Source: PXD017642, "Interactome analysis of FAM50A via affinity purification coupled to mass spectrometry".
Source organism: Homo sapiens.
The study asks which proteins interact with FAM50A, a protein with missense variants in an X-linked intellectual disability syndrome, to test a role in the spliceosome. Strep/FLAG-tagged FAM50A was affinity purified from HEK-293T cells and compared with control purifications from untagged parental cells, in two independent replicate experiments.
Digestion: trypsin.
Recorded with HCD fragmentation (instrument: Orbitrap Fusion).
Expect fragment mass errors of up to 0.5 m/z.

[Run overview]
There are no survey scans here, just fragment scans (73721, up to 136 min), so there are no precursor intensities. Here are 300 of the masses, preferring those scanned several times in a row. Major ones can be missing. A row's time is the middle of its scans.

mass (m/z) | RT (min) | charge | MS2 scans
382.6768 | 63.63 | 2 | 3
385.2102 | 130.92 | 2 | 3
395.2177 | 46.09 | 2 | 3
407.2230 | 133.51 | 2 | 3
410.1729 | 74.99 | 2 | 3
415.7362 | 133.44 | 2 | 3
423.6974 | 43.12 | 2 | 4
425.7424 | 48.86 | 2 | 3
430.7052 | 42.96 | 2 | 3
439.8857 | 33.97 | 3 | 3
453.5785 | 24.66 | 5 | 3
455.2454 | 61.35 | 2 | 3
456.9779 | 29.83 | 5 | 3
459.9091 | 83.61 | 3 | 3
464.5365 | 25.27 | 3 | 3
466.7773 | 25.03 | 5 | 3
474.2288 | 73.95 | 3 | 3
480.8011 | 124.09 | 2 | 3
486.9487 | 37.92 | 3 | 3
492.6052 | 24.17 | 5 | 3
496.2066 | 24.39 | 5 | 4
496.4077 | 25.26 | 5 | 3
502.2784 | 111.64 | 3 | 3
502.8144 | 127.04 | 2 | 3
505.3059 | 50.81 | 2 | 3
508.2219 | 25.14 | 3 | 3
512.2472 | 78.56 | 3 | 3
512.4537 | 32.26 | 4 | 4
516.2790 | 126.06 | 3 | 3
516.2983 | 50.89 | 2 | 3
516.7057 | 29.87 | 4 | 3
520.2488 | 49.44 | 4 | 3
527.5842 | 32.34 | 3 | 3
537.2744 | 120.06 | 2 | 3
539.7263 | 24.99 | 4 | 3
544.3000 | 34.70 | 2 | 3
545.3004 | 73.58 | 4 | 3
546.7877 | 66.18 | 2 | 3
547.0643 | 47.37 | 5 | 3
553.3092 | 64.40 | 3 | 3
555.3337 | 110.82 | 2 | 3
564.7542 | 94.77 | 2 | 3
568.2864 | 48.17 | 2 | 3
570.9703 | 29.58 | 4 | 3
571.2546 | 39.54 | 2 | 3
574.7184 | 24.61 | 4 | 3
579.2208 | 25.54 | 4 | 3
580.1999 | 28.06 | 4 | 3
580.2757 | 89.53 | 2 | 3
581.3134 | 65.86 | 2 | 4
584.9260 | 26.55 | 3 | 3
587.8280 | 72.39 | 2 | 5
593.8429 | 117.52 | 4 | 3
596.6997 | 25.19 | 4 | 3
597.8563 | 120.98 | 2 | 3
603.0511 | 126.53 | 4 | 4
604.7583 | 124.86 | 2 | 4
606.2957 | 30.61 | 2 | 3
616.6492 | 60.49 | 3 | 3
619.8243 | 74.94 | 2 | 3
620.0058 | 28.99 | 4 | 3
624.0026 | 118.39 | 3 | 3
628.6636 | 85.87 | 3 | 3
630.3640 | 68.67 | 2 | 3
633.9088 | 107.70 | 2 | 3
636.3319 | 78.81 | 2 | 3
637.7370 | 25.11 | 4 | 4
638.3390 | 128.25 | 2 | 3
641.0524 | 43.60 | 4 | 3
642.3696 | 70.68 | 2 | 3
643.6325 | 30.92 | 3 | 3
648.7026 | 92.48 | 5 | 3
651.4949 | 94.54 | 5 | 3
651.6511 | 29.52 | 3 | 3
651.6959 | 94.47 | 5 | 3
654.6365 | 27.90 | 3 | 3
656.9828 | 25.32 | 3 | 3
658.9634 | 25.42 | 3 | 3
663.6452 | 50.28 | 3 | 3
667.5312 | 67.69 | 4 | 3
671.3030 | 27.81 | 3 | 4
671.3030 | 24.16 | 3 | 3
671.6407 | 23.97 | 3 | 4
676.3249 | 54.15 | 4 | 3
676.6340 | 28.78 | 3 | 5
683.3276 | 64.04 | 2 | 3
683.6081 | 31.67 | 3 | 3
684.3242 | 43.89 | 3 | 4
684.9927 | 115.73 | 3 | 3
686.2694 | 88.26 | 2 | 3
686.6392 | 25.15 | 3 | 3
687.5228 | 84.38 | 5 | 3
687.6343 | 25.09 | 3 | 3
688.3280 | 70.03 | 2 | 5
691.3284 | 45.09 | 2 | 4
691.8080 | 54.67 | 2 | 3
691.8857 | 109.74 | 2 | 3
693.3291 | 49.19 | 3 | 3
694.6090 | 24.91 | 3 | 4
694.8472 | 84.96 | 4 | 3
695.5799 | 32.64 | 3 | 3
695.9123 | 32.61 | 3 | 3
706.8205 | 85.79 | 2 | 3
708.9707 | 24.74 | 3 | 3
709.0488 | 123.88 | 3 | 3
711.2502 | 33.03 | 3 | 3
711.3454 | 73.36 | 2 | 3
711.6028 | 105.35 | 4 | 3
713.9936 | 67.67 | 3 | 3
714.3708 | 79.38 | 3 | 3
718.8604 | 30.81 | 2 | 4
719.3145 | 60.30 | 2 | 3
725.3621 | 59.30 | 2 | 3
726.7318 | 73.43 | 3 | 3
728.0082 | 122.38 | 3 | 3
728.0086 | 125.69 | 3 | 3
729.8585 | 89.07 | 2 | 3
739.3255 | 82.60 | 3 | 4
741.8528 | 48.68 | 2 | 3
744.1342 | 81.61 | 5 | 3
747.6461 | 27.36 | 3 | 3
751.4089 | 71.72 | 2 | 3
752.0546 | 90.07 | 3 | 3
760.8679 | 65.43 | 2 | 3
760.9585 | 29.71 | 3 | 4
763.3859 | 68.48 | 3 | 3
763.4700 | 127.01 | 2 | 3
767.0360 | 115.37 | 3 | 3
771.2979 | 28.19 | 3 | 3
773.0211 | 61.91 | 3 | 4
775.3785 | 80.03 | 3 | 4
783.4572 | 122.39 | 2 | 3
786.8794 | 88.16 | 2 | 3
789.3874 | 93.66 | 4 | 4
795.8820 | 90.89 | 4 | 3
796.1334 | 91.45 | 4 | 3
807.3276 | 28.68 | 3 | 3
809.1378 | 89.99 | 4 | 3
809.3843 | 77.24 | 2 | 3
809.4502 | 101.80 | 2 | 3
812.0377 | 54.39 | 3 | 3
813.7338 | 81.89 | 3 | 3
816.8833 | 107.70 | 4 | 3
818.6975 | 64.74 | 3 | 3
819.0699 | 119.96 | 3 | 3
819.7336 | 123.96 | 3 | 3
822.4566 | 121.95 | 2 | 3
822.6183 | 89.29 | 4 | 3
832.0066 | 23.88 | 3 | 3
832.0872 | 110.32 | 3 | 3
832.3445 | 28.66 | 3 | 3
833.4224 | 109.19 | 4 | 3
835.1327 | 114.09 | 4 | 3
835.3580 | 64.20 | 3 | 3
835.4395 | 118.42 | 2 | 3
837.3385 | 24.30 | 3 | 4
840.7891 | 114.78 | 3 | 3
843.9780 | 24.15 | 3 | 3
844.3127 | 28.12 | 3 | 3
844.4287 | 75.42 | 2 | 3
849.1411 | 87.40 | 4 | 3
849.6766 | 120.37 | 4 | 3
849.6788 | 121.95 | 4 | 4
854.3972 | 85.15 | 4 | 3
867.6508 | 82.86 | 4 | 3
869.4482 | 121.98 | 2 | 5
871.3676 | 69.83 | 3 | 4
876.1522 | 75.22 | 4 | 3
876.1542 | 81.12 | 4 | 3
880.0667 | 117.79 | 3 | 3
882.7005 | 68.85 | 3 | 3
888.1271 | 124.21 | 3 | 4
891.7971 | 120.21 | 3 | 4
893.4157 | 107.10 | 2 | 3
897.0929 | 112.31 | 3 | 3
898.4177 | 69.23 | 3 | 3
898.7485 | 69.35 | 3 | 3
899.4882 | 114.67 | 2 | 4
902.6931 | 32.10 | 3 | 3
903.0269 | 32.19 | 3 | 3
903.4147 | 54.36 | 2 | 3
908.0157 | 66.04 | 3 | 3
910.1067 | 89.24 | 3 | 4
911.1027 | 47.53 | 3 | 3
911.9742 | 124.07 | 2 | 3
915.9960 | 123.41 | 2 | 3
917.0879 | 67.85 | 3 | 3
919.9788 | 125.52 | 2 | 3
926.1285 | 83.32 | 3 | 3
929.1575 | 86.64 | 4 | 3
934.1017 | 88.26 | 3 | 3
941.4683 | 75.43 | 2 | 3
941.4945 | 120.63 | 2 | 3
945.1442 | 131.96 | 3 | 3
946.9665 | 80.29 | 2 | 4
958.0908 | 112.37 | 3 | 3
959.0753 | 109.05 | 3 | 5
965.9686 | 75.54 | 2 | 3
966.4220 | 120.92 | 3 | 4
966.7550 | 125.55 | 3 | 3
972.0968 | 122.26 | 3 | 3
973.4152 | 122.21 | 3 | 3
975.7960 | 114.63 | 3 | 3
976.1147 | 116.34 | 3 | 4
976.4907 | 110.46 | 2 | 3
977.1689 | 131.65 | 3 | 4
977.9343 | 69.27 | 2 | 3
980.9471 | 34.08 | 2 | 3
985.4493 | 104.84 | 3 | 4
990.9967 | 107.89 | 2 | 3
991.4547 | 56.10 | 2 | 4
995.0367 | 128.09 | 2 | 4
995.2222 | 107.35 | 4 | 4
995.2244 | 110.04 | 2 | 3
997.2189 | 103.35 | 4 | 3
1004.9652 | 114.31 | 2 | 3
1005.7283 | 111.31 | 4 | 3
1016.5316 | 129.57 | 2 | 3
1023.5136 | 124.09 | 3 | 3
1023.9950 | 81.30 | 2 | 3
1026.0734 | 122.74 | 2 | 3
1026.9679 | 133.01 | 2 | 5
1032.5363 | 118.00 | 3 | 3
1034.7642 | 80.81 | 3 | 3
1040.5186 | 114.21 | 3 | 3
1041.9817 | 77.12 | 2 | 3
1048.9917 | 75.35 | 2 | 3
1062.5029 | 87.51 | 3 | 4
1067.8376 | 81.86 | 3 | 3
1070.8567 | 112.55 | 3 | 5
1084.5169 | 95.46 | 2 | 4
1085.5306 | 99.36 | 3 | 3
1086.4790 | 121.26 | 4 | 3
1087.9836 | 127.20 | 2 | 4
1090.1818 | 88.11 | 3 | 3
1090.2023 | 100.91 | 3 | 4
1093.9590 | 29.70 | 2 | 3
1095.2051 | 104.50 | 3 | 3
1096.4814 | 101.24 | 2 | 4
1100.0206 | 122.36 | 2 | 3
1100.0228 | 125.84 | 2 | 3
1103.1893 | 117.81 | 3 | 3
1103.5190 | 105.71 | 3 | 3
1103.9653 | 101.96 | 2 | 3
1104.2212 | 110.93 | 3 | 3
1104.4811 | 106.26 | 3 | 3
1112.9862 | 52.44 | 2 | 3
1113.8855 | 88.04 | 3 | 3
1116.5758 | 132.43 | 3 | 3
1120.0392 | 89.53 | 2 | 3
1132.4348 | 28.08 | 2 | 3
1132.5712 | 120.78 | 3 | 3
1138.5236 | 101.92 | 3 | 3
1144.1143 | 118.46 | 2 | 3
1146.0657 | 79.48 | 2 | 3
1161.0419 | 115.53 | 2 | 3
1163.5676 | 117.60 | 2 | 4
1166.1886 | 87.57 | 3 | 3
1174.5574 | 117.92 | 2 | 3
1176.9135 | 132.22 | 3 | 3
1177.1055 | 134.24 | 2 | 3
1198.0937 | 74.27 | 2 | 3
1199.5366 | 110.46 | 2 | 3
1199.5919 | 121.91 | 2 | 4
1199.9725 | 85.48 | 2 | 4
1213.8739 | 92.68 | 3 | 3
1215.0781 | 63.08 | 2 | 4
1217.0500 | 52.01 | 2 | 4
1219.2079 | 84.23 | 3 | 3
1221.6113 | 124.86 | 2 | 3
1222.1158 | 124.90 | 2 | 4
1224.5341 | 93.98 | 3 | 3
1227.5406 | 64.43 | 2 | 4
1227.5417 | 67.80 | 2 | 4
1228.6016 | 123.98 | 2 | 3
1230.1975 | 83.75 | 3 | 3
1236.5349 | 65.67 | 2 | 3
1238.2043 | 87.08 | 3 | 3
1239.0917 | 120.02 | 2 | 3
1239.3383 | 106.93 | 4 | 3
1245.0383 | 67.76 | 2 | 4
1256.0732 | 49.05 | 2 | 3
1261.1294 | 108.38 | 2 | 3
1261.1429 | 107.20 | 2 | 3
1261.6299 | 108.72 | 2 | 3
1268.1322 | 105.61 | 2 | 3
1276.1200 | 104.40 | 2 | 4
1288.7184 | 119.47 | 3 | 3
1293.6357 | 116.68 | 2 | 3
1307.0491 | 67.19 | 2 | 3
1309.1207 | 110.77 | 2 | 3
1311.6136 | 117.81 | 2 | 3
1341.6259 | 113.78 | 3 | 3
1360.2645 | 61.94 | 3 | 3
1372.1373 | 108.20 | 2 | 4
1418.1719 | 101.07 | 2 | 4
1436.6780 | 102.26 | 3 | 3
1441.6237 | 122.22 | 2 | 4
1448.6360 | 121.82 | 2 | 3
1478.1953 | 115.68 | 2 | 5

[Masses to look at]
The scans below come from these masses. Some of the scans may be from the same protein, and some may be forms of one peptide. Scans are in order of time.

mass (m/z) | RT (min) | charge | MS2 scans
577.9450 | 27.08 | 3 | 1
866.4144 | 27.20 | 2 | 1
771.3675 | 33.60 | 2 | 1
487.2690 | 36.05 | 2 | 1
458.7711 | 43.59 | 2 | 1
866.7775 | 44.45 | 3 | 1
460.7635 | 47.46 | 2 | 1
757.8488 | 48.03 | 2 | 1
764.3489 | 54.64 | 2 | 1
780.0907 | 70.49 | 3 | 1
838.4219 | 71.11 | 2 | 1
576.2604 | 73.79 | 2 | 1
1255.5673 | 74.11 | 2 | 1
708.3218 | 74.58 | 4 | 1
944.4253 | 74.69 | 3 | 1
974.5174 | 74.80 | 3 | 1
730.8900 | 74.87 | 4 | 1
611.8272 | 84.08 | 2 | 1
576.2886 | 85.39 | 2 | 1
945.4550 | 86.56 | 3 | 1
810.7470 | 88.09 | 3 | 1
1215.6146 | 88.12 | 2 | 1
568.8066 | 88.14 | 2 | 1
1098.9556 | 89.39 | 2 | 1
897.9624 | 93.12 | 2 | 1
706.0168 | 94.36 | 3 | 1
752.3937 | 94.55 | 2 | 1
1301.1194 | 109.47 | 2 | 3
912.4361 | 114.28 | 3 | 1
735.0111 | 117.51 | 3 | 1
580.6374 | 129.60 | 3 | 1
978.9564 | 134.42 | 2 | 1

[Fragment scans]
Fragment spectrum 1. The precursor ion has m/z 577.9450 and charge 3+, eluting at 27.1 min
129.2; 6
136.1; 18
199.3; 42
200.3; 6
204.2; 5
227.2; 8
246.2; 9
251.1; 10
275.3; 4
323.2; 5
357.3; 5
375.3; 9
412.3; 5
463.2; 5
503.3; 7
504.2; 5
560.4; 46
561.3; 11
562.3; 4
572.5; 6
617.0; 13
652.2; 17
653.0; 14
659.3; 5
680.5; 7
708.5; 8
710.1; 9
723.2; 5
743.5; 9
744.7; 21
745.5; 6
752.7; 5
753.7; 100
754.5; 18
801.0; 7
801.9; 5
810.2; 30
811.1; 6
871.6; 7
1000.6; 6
Annotated peaks: y14++ at 753.7, a2 at 199.3, y15++ at 810.2, y14-H2O++ at 744.7, b12-H2O++ or y12++ at 652.2, y11++ at 617.0, b5++ at 251.1, y7 at 743.5, y13++ at 710.1, b2 at 227.2, y15-H2O++ at 801.0, y8 at 871.6, y9 at 1000.6, y1-H2O at 129.2, y2 at 204.2, y4 at 412.3, y3 at 275.3
Ranked matches:
1. LLSDATMEKDESHAGK (0.99)

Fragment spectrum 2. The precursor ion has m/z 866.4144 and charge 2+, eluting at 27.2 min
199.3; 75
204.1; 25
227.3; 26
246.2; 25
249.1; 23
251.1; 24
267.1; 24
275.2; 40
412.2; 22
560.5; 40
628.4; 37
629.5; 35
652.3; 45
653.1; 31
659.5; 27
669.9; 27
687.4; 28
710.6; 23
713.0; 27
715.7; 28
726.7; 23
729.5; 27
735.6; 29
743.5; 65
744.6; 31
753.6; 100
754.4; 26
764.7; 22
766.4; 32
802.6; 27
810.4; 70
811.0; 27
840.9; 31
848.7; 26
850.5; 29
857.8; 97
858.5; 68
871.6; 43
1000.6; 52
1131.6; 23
Same neutral mass as scan 1, in a different charge state and at about the same time. Shared peaks include that scan's y2, y3, y4, y7, y8, y9, y14++ and y15++.
Annotated peaks: y14++ at 753.6, prec-H2O++ at 857.8, a2 at 199.3, y15++ at 810.4, y7 at 743.5, y9 at 1000.6, y12++ at 652.3, y8 at 871.6, y3 at 275.2, y6 at 628.4, y7 isotope at 744.6, b13++ at 729.5, b2 at 227.3, y2 at 204.1, y10 at 1131.6, y4 at 412.2
Ranked matches:
1. LLSDATMEKDESHAGK (0.99)

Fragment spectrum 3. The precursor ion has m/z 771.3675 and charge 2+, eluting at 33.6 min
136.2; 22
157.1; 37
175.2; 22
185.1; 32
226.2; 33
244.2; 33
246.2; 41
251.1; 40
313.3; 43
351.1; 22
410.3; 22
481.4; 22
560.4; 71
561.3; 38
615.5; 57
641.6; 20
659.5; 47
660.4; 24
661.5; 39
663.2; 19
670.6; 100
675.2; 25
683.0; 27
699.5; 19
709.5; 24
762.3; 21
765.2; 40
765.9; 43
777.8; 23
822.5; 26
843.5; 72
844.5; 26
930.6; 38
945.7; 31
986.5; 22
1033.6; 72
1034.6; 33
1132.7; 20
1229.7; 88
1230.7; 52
Annotated peaks: y13 at 1229.7, y11 at 1033.6, y9 at 843.5, y13++ at 615.5, y13 isotope at 1230.7, b3 at 313.3, y10 at 930.6, a2 at 157.1, y2-H2O at 226.2, y2 at 244.2, y11 isotope at 1034.6, b2 at 185.1, y9 isotope at 844.5, y7 at 675.2, b4 at 410.3, a5 at 481.4, prec-H2O++ at 762.3, y12 at 1132.7, b7 at 699.5
Ranked matches:
1. SPQPVCSPAGSEGTPK (0.90)

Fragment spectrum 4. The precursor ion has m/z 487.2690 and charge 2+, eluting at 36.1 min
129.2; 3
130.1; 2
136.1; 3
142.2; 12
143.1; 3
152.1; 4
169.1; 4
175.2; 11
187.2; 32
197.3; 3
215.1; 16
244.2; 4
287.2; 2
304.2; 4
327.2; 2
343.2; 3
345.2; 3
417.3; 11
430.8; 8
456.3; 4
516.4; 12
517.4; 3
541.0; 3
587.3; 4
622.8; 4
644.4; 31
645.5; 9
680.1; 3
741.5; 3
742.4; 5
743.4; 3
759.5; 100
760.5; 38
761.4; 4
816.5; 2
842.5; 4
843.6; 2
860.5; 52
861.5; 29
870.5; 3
Annotated peaks: y6 at 759.5, y7 at 860.5, y6 isotope at 760.5, a2 at 187.2, y7 isotope at 861.5, b2 at 215.1, y4 at 516.4, y1 at 175.2, y3 at 417.3, y5 at 645.5, y7++ at 430.8, y6-NH3 at 742.4, y7-H2O at 842.5, y4 isotope at 517.4, b2-H2O at 197.3, y6-H2O at 741.5, y6-NH3 isotope at 743.4
Ranked matches:
1. LTNEVELR (0.98)

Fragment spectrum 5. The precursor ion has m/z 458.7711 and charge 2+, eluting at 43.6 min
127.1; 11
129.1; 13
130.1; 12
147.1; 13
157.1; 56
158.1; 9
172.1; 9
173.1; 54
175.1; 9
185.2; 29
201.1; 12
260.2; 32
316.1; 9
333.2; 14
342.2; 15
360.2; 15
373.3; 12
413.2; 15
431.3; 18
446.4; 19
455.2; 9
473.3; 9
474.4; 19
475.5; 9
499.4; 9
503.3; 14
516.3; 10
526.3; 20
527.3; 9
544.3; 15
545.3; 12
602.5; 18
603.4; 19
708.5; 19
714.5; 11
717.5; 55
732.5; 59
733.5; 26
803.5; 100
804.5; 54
Annotated peaks: y7 at 803.5, y6 at 732.5, a2 at 157.1, y7 isotope at 804.5, y2 at 260.2, b2 at 185.2, y6 isotope at 733.5, b5-H2O at 526.3, y4 at 474.4, y5 at 603.4, b5 at 544.3, y1 at 147.1, y1-H2O at 129.1, y3 at 373.3, a5 at 516.3, b5-H2O isotope at 527.3
Ranked matches:
1. IAEETILK (0.99)

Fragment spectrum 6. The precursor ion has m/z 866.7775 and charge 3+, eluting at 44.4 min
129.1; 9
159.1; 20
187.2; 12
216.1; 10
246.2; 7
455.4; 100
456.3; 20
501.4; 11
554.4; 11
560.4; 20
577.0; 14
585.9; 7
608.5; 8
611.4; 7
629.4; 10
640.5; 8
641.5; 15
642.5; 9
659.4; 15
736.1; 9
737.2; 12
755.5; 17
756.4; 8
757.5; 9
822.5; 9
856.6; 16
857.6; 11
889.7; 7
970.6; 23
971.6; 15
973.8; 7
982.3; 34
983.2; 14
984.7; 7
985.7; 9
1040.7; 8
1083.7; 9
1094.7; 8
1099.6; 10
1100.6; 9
Annotated peaks: y5 at 455.4, y10 at 970.6, y5 isotope at 456.3, y8 at 755.5, y9 at 856.6, y10 isotope at 971.6, y7 at 641.5, b2 at 187.2, y9 isotope at 857.6, b5 at 501.4, y6 at 554.4, y11 at 1099.6, b6 at 629.4, b10 at 1083.7, y1-H2O at 129.1, b7 at 757.5, y8 isotope at 756.4, b11++ at 585.9, b6-H2O at 611.4, a3 at 246.2
Ranked matches:
1. SVSNLQKPTQSISQENTNSVPGGPK via the M+1 peak (0.85)
2. none of these (0.15)

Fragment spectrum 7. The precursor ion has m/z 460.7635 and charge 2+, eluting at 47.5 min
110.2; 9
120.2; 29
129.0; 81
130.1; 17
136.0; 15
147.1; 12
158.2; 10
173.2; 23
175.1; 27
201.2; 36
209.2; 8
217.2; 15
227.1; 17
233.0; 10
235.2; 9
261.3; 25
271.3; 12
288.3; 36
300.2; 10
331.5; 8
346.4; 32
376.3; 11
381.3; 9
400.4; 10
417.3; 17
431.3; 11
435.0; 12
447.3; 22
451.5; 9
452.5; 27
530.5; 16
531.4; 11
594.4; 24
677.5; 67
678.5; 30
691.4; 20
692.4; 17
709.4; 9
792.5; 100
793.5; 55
Annotated peaks: y6 at 792.5, y5 at 677.5, y6 isotope at 793.5, y2 at 288.3, y5 isotope at 678.5, immonium F at 120.2, y1 at 175.1, y3 at 417.3, b2-NH3 at 227.1, y4 at 530.5, y2-NH3 at 271.3
Ranked matches:
1. KDFLELR (0.99)

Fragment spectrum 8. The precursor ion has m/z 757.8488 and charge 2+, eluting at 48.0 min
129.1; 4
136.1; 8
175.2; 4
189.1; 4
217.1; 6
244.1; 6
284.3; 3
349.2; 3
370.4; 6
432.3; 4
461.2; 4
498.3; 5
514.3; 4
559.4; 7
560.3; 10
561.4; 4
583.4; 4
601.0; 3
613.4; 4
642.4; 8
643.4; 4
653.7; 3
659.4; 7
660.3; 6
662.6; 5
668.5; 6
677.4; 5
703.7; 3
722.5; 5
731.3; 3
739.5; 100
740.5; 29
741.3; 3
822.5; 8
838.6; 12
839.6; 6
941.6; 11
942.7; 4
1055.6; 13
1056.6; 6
Annotated peaks: y6 at 739.5, y6 isotope at 740.5, y9 at 1055.6, y7 at 838.6, y8 at 941.6, y5 at 642.4, b6-H2O at 659.4, b2 at 217.1, y7 isotope at 839.6, y6++ at 370.4, y9 isotope at 1056.6, b6 at 677.4, y6-NH3 at 722.5, y1 at 175.2, y8 isotope at 942.7, a2 at 189.1, y5 isotope at 643.4
Ranked matches:
1. SEDQNCVPPLQER (0.90)

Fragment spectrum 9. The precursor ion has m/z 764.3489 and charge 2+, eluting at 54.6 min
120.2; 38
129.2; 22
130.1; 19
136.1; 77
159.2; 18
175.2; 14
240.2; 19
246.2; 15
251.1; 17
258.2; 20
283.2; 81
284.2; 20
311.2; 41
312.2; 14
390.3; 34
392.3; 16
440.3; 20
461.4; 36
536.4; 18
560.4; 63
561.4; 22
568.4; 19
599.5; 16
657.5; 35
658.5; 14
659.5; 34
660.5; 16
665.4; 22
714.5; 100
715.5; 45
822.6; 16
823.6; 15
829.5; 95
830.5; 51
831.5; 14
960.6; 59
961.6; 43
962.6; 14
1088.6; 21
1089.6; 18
Annotated peaks: y8 at 714.5, y9 at 829.5, a2 at 283.2, immonium Y at 136.1, y6 at 560.4, y10 at 960.6, y9 isotope at 830.5, y8 isotope at 715.5, y10 isotope at 961.6, b2 at 311.2, y5 at 461.4, y7 at 657.5, y4 at 390.3, y6 isotope at 561.4, y11 at 1088.6, b3 at 440.3, b4 at 568.4, y11 isotope at 1089.6, y1 at 175.2, y7 isotope at 658.5
Ranked matches:
1. FYEQMN[+0.9840]GPVAGASR (0.90)

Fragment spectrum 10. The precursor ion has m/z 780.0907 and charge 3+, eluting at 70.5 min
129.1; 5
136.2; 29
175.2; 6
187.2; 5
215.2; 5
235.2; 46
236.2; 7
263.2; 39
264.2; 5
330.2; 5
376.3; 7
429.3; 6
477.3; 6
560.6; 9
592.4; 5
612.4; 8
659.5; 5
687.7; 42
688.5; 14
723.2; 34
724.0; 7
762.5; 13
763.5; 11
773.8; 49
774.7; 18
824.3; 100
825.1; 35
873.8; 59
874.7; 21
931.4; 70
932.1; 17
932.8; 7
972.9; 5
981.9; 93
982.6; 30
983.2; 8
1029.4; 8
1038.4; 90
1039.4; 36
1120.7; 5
Annotated peaks: nothing assigned
Ranked matches: unknown

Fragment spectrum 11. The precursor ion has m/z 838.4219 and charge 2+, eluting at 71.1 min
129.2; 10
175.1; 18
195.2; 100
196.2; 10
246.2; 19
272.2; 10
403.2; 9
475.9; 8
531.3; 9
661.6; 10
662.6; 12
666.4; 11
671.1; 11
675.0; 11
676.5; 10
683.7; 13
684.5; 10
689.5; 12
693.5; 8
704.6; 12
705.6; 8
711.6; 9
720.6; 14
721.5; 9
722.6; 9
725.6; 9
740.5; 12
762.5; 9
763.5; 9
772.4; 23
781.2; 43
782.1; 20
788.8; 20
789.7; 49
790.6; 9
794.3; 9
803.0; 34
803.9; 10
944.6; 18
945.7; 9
Annotated peaks: nothing assigned
Ranked matches: unidentified

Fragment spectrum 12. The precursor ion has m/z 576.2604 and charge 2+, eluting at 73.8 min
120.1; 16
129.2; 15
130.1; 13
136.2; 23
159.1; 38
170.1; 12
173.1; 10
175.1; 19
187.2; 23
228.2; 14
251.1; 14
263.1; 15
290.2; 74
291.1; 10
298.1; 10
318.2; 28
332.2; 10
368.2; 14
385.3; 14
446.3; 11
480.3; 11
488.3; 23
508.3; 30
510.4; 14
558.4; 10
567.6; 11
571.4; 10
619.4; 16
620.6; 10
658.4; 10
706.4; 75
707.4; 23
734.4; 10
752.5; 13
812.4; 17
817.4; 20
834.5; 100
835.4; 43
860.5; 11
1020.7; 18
Annotated peaks: y7 at 834.5, y6 at 706.4, a2 at 290.2, y7 isotope at 835.4, immonium W at 159.1, b2 at 318.2, y6 isotope at 707.4, y4 at 488.3, y7-NH3 at 817.4, y1 at 175.1, y8 at 1020.7, y5 at 619.4, y3-NH3 at 368.2, y3 at 385.3, b3 at 446.3, prec-H2O++ at 567.6
Ranked matches:
1. MWQSMCPLR (0.90)

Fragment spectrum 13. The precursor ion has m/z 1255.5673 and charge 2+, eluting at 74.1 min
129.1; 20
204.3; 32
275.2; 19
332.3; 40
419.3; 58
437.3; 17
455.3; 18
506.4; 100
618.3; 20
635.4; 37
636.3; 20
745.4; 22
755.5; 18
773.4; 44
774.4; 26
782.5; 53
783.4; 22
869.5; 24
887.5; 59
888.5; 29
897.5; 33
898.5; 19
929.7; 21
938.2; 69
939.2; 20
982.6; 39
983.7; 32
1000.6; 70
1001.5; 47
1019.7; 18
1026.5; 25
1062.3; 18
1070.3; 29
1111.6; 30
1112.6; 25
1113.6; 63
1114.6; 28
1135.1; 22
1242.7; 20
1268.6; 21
Annotated peaks: y6 at 506.4, b8 at 1000.6, y18++ at 938.2, b9 at 1113.6, b7 at 887.5, y5 at 419.3, y8 at 782.5, b8 isotope at 1001.5, b6 at 773.4, y4 at 332.3, b8-H2O at 982.6, y7 at 635.4, y9 at 897.5, y2 at 204.3, y20++ at 1070.3, b7 isotope at 888.5, b9 isotope at 1114.6, b6 isotope at 774.4, y10 at 1026.5, b7-H2O at 869.5, y8 isotope at 783.4, a6 at 745.4, y13 at 1268.6, b10 at 1242.7, y1-H2O at 129.1, b5 at 636.3, b5-H2O or y7-NH3 at 618.3, y9 isotope at 898.5, y3 at 275.2, b4-H2O at 455.3, y19++ at 1019.7, b6-H2O at 755.5
Ranked matches:
1. EIETYHNLLEGGQEDFESSGAGK (0.99)

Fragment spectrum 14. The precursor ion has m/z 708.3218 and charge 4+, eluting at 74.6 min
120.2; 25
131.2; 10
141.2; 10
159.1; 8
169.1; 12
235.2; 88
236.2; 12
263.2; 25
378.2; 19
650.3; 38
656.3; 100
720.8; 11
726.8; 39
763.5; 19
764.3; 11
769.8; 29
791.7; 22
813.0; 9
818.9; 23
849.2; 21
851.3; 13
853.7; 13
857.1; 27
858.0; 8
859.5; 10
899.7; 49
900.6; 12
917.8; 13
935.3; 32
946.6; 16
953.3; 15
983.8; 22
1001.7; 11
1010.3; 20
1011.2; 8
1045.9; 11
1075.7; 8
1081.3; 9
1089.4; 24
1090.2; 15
Annotated peaks: y5-H2O at 656.3, a2 at 235.2, y18+++ at 726.8, y19+++ at 769.8, immonium F at 120.2, b2 at 263.2, y18++ at 1089.4, y16++ at 1010.3, b3 at 378.2, y15++ at 953.3, y14++ at 917.8, y13++ at 853.7, y17++ at 1045.9, y2++ at 131.2
Ranked matches:
1. DFDFESANAQFNKEEIDREFHNK (0.90)

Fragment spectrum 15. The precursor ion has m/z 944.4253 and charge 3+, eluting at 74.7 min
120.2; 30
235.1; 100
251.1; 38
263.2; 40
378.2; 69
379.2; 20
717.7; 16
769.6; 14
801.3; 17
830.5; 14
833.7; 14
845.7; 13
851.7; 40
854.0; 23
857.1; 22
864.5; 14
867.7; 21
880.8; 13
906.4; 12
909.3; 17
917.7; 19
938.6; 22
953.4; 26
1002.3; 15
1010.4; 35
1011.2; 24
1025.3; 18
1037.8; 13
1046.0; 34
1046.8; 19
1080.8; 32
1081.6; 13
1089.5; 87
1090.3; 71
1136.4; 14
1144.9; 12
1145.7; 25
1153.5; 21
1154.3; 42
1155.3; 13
Against scan 14, this peptide measures about 1.00 Da heavier. The peaks in common include scan 14's b2, b3, y13++, y15++, y16++, y17++ and y18++.
Annotated peaks: a2 at 235.1, y18++ at 1089.5, b3 at 378.2, y19++ at 1154.3, b2 at 263.2, y16++ at 1010.4, y17++ at 1046.0, immonium F at 120.2, y15++ at 953.4, y13++ at 854.0, y21+++ at 857.1, prec-H2O+++ at 938.6, b3 isotope at 379.2, b8-NH3 or y14-H2O++ at 909.3, y6 at 830.5, y22+++ at 906.4
Ranked matches:
1. DFDFESANAQFN[+0.9840]KEEIDREFHNK (0.50)
2. DFDFESANAQFNKEEIDREFHN[+0.9840]K (0.20)
3. none of these (0.30)
The doubt is over which residue is modified.

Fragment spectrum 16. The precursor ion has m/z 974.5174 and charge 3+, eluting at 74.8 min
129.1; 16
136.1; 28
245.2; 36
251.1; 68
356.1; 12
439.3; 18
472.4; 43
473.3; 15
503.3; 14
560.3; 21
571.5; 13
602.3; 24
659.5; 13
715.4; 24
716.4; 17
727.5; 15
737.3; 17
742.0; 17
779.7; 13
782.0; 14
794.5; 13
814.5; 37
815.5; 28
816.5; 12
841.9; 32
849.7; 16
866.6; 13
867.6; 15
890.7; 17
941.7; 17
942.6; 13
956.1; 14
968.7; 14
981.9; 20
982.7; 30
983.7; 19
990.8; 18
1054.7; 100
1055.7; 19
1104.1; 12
Annotated peaks: y19++ at 1054.7, y4 at 472.4, b7 at 814.5, b9 at 982.7, immonium Y at 136.1, b6 at 715.4, b5-H2O at 560.3, y1-H2O at 129.1, y4 isotope at 473.3, prec-H2O+++ at 968.7, b16-H2O++ at 866.6
Ranked matches:
1. GYEEVHVPALKPKPFGSEEQ[+0.9840]LLPVEK (0.75)
2. none of these (0.25)

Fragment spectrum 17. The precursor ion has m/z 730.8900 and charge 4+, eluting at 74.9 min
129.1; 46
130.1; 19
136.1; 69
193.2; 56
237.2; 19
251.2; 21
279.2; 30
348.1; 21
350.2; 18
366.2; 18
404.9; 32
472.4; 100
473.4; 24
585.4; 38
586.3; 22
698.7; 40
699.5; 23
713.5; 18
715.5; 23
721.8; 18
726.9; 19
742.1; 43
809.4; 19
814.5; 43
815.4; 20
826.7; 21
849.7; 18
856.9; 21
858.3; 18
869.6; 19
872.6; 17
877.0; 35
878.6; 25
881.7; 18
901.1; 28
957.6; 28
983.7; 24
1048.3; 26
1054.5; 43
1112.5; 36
Annotated peaks: y4 at 472.4, immonium Y at 136.1, a2 at 193.2, y1-H2O at 129.1, y19++ at 1054.5, b20+++ at 742.1, b7 at 814.5, y6 at 698.7, y5 at 585.4, b20++ at 1112.5, y24+++ at 901.1, b19++ at 1048.3, b18++ at 983.7, y4 isotope at 473.4, b6 at 715.5, y6 isotope at 699.5, y7 at 826.7, b7 isotope at 815.4, prec-H2O++++ at 726.9, y15++ or b23+++ at 849.7, b3 at 350.2
Ranked matches:
1. GYEEVHVPALKPKPFGSEEQLLPVEK (0.90)

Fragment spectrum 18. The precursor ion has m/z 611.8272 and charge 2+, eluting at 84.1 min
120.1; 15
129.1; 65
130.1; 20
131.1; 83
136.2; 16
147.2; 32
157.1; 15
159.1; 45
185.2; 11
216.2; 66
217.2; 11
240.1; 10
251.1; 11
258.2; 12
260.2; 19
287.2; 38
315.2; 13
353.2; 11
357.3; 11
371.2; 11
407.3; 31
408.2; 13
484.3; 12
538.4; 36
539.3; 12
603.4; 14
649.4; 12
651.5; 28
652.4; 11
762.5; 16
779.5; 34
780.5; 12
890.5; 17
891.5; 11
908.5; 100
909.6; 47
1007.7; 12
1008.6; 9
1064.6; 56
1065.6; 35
Annotated peaks: y7 at 908.5, a2 at 131.1, b3 at 216.2, y1-H2O at 129.1, y9 at 1064.6, y7 isotope at 909.6, b2 at 159.1, a4 at 287.2, y4 at 538.4, y9 isotope at 1065.6, y6 at 779.5, y1 at 147.2, y3 at 407.3, y5 at 651.5, y2 at 260.2, y7-H2O at 890.5, y6-NH3 at 762.5, immonium F at 120.1, b4 at 315.2, y4 isotope at 539.3, y8 at 1007.7, y6 isotope at 780.5, y5 isotope at 652.4, y8 isotope at 1008.6
Ranked matches:
1. SAGVEQLMFIK (0.99)

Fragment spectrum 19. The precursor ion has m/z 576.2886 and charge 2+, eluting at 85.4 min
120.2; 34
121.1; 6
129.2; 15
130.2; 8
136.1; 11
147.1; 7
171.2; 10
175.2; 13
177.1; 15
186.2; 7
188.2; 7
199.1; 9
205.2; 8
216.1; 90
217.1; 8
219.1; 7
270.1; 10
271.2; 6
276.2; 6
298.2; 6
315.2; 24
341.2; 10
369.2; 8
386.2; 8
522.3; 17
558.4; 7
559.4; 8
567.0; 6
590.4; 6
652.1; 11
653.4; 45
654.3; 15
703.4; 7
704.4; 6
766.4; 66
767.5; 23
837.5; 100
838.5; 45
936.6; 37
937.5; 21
Annotated peaks: y7 at 837.5, b2 at 216.1, y6 at 766.4, y7 isotope at 838.5, y5 at 653.4, y8 at 936.6, b3 at 315.2, y6 isotope at 767.5, y8 isotope at 937.5, y4 at 522.3, y5 isotope at 654.3, y1 at 175.2, b2-NH3 at 199.1, b4-NH3 at 369.2, b4 at 386.2, a2 at 188.2, b3-NH3 at 298.2
Ranked matches:
1. TNVALMCMLR (0.90)

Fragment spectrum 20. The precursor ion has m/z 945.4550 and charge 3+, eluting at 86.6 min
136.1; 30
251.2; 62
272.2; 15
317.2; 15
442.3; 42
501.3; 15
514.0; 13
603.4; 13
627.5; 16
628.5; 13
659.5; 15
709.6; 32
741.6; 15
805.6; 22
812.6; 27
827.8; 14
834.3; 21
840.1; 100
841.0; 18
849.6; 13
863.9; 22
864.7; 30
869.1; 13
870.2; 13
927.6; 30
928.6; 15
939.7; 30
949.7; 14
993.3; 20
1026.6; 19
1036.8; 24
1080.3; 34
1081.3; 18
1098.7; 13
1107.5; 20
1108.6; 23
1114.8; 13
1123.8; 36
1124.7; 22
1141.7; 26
Annotated peaks: y25+++ at 840.1, b6++ at 251.2, y4 at 442.3, y22++ at 1123.8, y21++ at 1080.3, immonium Y at 136.1, y9 at 927.6, y8 at 812.6, y11 at 1141.7, y20++ at 1036.8, y16++ at 863.9, b13 at 1107.5, y19++ or b12 at 993.3, y10 at 1026.6, y6 at 627.5, y7 at 741.6, y9 isotope at 928.6, b15++ at 659.5, b4 at 317.2, b6 at 501.3, y18++ at 949.7, y10++ at 514.0, y22-H2O++ at 1114.8
Ranked matches:
1. GSGDPSSSSSSGNPLVYLDVDANGKPLGR via the M+1 peak (0.50)
2. GSGDPSSSSSSGN[+0.9840]PLVYLDVDANGKPLGR (0.25)
3. none of these (0.25)
Either deamidation, or the instrument picked a heavier isotope.

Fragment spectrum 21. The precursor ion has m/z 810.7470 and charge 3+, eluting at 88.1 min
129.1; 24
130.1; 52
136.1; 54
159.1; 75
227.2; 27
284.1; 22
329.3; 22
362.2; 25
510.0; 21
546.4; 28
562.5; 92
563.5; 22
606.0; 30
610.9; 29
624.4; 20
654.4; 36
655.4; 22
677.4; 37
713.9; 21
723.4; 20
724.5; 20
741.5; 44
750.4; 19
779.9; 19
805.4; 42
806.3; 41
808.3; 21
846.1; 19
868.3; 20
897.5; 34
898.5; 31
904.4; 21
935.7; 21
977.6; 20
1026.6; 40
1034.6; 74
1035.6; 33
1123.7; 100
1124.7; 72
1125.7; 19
Annotated peaks: y10 at 1123.7, y10++ at 562.5, immonium W at 159.1, b10 at 1034.6, y10 isotope at 1124.7, immonium Y at 136.1, y1-NH3 at 130.1, b7 at 741.5, y9 at 1026.6, y6 at 677.4, b6 or b12++ at 654.4, y8 at 897.5, b10 isotope at 1035.6, y11++ at 606.0, b11++ at 610.9, y5 at 546.4, y3 at 362.2, y1-H2O at 129.1, b3 at 329.3, b9 at 935.7, b7-NH3 at 724.5, b7-H2O at 723.4
Ranked matches:
1. KVTPIDSPPVWSPEGYMALQSK (0.99)

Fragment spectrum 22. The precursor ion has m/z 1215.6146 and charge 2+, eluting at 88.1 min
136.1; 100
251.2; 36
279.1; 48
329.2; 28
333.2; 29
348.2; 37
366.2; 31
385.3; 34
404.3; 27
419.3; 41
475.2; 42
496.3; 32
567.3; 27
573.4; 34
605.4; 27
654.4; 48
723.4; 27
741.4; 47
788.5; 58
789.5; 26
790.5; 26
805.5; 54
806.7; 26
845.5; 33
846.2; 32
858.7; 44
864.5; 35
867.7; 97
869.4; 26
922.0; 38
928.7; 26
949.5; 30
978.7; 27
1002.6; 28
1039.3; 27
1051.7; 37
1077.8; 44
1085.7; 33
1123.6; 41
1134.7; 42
Same neutral mass as scan 21, in a different charge state and at about the same time. The peaks in common include scan 21's b3, b7 and y10.
Annotated peaks: immonium Y at 136.1, b6 at 654.4, b7 at 741.4, y4 at 475.2, y10 at 1123.6, y19++ at 1051.7, y15++ at 845.5, b3 at 329.2, b7-H2O at 723.4, b18++ at 978.7
Ranked matches:
1. KVTPIDSPPVWSPEGYMALQSK (0.90)

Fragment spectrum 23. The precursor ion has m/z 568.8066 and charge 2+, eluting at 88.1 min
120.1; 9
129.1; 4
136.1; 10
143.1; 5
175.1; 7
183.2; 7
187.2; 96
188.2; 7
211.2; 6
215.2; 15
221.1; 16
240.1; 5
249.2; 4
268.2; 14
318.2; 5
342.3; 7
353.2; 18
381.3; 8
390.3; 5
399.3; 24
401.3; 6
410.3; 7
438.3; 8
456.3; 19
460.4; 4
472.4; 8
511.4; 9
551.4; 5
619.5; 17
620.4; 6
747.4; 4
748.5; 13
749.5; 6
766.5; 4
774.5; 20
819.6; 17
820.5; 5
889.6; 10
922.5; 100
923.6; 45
Annotated peaks: y8 at 922.5, a2 at 187.2, y8 isotope at 923.6, y5 at 619.5, y7 at 819.6, b2 at 215.2, y6 at 748.5, immonium F at 120.1, y4 at 472.4, y7++ at 410.3, y1 at 175.1, y5 isotope at 620.4, y6 isotope at 749.5, y3 at 401.3, y7 isotope at 820.5, b3 at 318.2
Ranked matches:
1. TICAEFAILR (0.90)

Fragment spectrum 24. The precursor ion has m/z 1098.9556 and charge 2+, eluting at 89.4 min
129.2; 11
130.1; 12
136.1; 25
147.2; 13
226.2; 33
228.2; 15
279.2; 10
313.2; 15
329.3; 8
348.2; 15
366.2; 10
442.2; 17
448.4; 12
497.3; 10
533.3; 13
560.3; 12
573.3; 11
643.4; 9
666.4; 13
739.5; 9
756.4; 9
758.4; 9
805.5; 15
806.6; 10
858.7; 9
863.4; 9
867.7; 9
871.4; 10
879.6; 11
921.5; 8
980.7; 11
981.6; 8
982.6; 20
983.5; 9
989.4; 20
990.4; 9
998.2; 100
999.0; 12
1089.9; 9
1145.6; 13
Annotated peaks: y18++ at 998.2, immonium Y at 136.1, y9 at 982.6, y1 at 147.2, y6 at 666.4, y10 at 1145.6, y1-NH3 at 130.1, y4 at 448.4, y8 at 879.6, y10++ at 573.3, y1-H2O at 129.2, b5-H2O at 497.3, b9-H2O at 871.4, prec-H2O++ at 1089.9, y9 isotope at 983.5, b7-NH3 at 758.4
Ranked matches:
1. TTPQSEMGGYYCNVCDCVVK (0.90)

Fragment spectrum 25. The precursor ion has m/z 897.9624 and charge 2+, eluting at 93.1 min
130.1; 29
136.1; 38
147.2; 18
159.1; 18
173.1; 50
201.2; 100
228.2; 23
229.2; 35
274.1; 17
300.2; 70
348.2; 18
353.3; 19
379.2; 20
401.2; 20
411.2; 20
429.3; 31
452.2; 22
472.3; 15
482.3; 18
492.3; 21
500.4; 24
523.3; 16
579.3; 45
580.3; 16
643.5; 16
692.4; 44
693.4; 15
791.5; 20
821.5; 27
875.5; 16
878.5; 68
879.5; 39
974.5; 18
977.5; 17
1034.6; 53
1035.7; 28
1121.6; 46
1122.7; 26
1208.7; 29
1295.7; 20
Annotated peaks: b2 at 201.2, b3 at 300.2, y8 at 878.5, y10 at 1034.6, a2 at 173.1, y11 at 1121.6, y5 at 579.3, y6 at 692.4, y8 isotope at 879.5, b4 at 429.3, y1-NH3 at 130.1, y12 at 1208.7, y10 isotope at 1035.7, y11 isotope at 1122.7, b5 at 500.4, y4 at 492.3, b4-H2O at 411.2, y7 at 791.5, a4 at 401.2, y3 at 379.2, y13 at 1295.7, b5-H2O at 482.3, y1 at 147.2, y9 at 977.5, y5 isotope at 580.3, y6 isotope at 693.4, a5 at 472.3
Ranked matches:
1. SLVEASSSGVSVLSLCEK (0.90)

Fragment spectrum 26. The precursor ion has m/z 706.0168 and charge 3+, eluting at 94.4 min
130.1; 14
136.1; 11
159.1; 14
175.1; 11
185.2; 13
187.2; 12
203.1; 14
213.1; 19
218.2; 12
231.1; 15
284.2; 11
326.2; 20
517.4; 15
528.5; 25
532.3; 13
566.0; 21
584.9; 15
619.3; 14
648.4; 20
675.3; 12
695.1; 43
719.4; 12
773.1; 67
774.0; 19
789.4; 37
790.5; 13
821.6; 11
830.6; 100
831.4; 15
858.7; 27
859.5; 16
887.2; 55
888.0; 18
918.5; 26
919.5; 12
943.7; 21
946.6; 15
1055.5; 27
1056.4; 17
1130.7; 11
Annotated peaks: y15++ at 830.6, y14++ at 773.1, y16++ at 887.2, y12++ at 695.1, y7 at 789.4, y9 at 1055.5, y8 at 918.5, y9++ at 528.5, y17++ at 943.7, b3-H2O at 326.2, b2-H2O at 213.1, y9 isotope at 1056.4, b2 at 231.1, y10++ at 584.9, y5 at 619.3, a2 at 203.1, y7 isotope at 790.5, y4 at 532.3, y8 isotope at 919.5, y3++ at 218.2, immonium Y at 136.1, y1 at 175.1, y15-H2O++ at 821.6
Ranked matches:
1. ETLLN[+0.9840]GVGYLHEGLSPMER (0.90)

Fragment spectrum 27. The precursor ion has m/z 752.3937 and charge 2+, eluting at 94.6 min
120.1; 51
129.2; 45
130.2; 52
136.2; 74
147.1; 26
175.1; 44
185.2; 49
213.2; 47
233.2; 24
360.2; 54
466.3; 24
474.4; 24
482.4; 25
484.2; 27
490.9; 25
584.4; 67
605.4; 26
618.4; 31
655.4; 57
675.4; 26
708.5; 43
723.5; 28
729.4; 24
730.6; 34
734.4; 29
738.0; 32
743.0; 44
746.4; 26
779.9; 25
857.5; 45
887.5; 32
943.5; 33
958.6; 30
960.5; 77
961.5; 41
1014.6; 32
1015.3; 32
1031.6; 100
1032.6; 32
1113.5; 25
Annotated peaks: y10 at 1031.6, y9 at 960.5, y5 at 584.4, y6 at 655.4, b3 at 360.2, immonium F at 120.1, a2 at 185.2, b2 at 213.2, y8 at 857.5, y1 at 175.1, y9 isotope at 961.5, y10 isotope at 1032.6
Ranked matches:
1. LVFLACCVAPTNPR (0.90)

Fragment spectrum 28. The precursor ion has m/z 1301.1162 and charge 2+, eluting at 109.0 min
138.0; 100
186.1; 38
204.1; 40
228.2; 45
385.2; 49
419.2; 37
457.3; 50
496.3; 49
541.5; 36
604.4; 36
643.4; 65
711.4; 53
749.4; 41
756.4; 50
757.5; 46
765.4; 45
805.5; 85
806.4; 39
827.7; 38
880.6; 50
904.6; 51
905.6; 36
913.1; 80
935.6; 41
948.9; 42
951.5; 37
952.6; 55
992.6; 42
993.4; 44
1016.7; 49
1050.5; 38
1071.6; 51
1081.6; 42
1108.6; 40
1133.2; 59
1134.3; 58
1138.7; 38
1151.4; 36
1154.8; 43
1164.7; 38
Annotated peaks: nothing assigned
Ranked matches: unknown

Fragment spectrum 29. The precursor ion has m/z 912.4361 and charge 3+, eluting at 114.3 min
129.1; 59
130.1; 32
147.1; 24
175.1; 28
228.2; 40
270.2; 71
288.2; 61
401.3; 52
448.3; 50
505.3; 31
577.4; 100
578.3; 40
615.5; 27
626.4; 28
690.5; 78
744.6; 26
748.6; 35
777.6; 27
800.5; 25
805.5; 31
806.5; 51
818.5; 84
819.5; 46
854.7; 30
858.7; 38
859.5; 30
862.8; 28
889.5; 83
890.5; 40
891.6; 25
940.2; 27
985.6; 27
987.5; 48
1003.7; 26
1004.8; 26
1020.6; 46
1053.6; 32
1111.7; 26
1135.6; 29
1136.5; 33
Annotated peaks: y5 at 577.4, y7 at 818.5, y8 at 889.5, y6 at 690.5, b3-H2O at 270.2, b3 at 288.2, b4 at 401.3, y4 at 448.3, y7 isotope at 819.5, y9 at 1020.6, y5 isotope at 578.3, y8 isotope at 890.5, y18++ at 1053.6, y10 at 1135.6, y1 or b2 at 175.1, y16++ at 940.2, b14++ or y7-H2O at 800.5, a2 at 147.1
Ranked matches:
1. SSILLDVKPWDDETDMAQLEACVR via the M+1 peak (0.75)
2. none of these (0.25)

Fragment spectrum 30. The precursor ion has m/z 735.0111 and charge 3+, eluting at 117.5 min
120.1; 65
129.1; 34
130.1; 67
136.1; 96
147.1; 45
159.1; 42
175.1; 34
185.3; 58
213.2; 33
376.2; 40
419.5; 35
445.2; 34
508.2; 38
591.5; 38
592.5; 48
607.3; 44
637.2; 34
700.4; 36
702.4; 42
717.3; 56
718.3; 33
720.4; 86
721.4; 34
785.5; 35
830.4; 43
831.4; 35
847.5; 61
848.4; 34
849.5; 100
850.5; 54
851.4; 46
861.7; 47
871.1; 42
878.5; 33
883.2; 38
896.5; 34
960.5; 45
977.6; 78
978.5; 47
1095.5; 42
Annotated peaks: y7 at 849.5, immonium Y at 136.1, y6 or b6 at 720.4, y8 at 977.6, y7 isotope at 850.5, b5 at 592.5, y8 isotope at 978.5, y1 at 147.1, y5 at 591.5, b4 at 445.2, a2 at 175.1, y1-H2O at 129.1
Ranked matches:
1. SDLEM[+15.9949]QYETLQEELM[+15.9949]ALK (0.98)

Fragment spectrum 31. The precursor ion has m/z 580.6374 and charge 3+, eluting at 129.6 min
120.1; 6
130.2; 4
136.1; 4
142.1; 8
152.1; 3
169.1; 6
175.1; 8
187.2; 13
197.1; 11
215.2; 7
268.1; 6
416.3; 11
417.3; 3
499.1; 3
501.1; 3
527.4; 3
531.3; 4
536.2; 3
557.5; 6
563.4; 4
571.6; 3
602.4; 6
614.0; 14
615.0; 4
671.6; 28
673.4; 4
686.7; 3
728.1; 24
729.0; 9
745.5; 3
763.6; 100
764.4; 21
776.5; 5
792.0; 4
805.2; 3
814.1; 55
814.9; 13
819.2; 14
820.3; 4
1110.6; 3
Annotated peaks: nothing assigned
Ranked matches: unassigned

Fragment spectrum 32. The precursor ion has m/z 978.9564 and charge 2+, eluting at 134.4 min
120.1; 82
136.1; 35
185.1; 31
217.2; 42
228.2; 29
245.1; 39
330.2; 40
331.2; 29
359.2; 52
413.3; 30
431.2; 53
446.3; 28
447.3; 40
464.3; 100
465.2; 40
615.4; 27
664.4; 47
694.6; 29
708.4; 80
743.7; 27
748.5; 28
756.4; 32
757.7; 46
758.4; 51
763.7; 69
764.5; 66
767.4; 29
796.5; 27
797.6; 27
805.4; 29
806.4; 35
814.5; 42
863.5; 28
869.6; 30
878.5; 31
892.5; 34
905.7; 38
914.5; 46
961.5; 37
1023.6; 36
Annotated peaks: immonium F at 120.1, b4 at 431.2, y5 at 664.4, y14++ at 814.5, b3 at 330.2, y8 at 1023.6, y7 at 892.5, b4-H2O at 413.3, y14-H2O++ at 805.4, b6 at 615.4
Ranked matches:
1. [-17.0265]-QAFTPSSTMMEVFLQEK (0.90)

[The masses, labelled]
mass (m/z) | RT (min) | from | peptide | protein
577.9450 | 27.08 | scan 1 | LLSDATMEKDESHAGK | FAM50B
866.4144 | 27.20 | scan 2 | LLSDATMEKDESHAGK | FAM50B
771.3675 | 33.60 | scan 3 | SPQPVCSPAGSEGTPK | NIPBL
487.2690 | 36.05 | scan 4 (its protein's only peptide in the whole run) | LTNEVELR | CCDC30 (rests on one peptide)
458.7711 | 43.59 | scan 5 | IAEETILK | FAM50B
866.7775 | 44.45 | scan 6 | SVSNLQKPTQSISQENTNSVPGGPK via the M+1 peak | PRRC2B
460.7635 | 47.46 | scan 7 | KDFLELR | FAM50B (or a close relative)
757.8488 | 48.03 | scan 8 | SEDQNCVPPLQER | PRRC2B
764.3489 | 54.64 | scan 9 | FYEQMN[+0.9840]GPVAGASR | EEF1D
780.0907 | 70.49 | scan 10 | unassigned | -
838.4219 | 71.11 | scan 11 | unassigned | -
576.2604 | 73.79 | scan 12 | MWQSMCPLR | SNRNP200
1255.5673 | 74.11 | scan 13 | EIETYHNLLEGGQEDFESSGAGK | KRT9 (or a close relative), a contaminant
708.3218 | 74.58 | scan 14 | DFDFESANAQFNKEEIDREFHNK | LSM14A
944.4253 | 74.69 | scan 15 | DFDFESANAQFN[+0.9840]KEEIDREFHNK (uncertain) | LSM14A, if the peptide is right
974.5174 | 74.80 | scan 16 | GYEEVHVPALKPKPFGSEEQ[+0.9840]LLPVEK (uncertain) | SNRNP200, if the peptide is right
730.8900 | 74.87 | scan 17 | GYEEVHVPALKPKPFGSEEQLLPVEK | SNRNP200
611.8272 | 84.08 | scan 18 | SAGVEQLMFIK | FAM50B
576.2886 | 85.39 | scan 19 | TNVALMCMLR | SNRNP200
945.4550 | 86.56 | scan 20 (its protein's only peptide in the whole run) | GSGDPSSSSSSGNPLVYLDVDANGKPLGR via the M+1 peak (uncertain) | PPIF, if the peptide is right (rests on one peptide)
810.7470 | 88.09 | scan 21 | KVTPIDSPPVWSPEGYMALQSK | PRRC2B
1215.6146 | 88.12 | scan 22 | KVTPIDSPPVWSPEGYMALQSK | PRRC2B
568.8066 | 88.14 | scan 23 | TICAEFAILR | SNRNP200
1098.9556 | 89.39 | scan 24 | TTPQSEMGGYYCNVCDCVVK | ZMAT2
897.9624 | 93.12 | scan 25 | SLVEASSSGVSVLSLCEK | PA2G4
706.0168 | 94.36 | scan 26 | ETLLN[+0.9840]GVGYLHEGLSPMER | SNRNP200
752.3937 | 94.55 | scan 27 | LVFLACCVAPTNPR | MCM6
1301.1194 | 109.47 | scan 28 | unassigned | -
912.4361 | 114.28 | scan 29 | SSILLDVKPWDDETDMAQLEACVR via the M+1 peak (uncertain) | EEF1D, if the peptide is right
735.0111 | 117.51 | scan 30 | SDLEM[+15.9949]QYETLQEELM[+15.9949]ALK | KRT9 (or a close relative), a contaminant
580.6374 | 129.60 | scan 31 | unassigned | -
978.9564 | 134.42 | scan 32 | [-17.0265]-QAFTPSSTMMEVFLQEK | UBAP2L

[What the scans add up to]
- Scans 1, 2, 5, 7 and 18: 4 peptides of Protein FAM50B (FAM50B, Q9Y247). These scans cover residues 35-42, 222-239 and 276-291 of its 325 residues. 1 of the peptides could also come from a close relative.
- Scans 6, 8, 21 and 22: 3 peptides of Protein PRRC2B (PRRC2B, Q5JSZ5). These scans cover residues 118-142 and 721-755 of its 2229 residues.
- Scans 12, 17, 19, 23 and 26: 5 peptides of U5 small nuclear ribonucleoprotein 200 kDa helicase (SNRNP200, O75643). These scans cover residues 441-466, 510-519, 1122-1130, 1357-1366 and 1611-1629 of its 2136 residues. Scan 16 may belong here too.
- Scans 13 and 30: 2 peptides of Keratin, type I cytoskeletal 9 (KRT9, P35527), a common contaminant. These scans cover residues 272-289 and 450-472 of its 623 residues.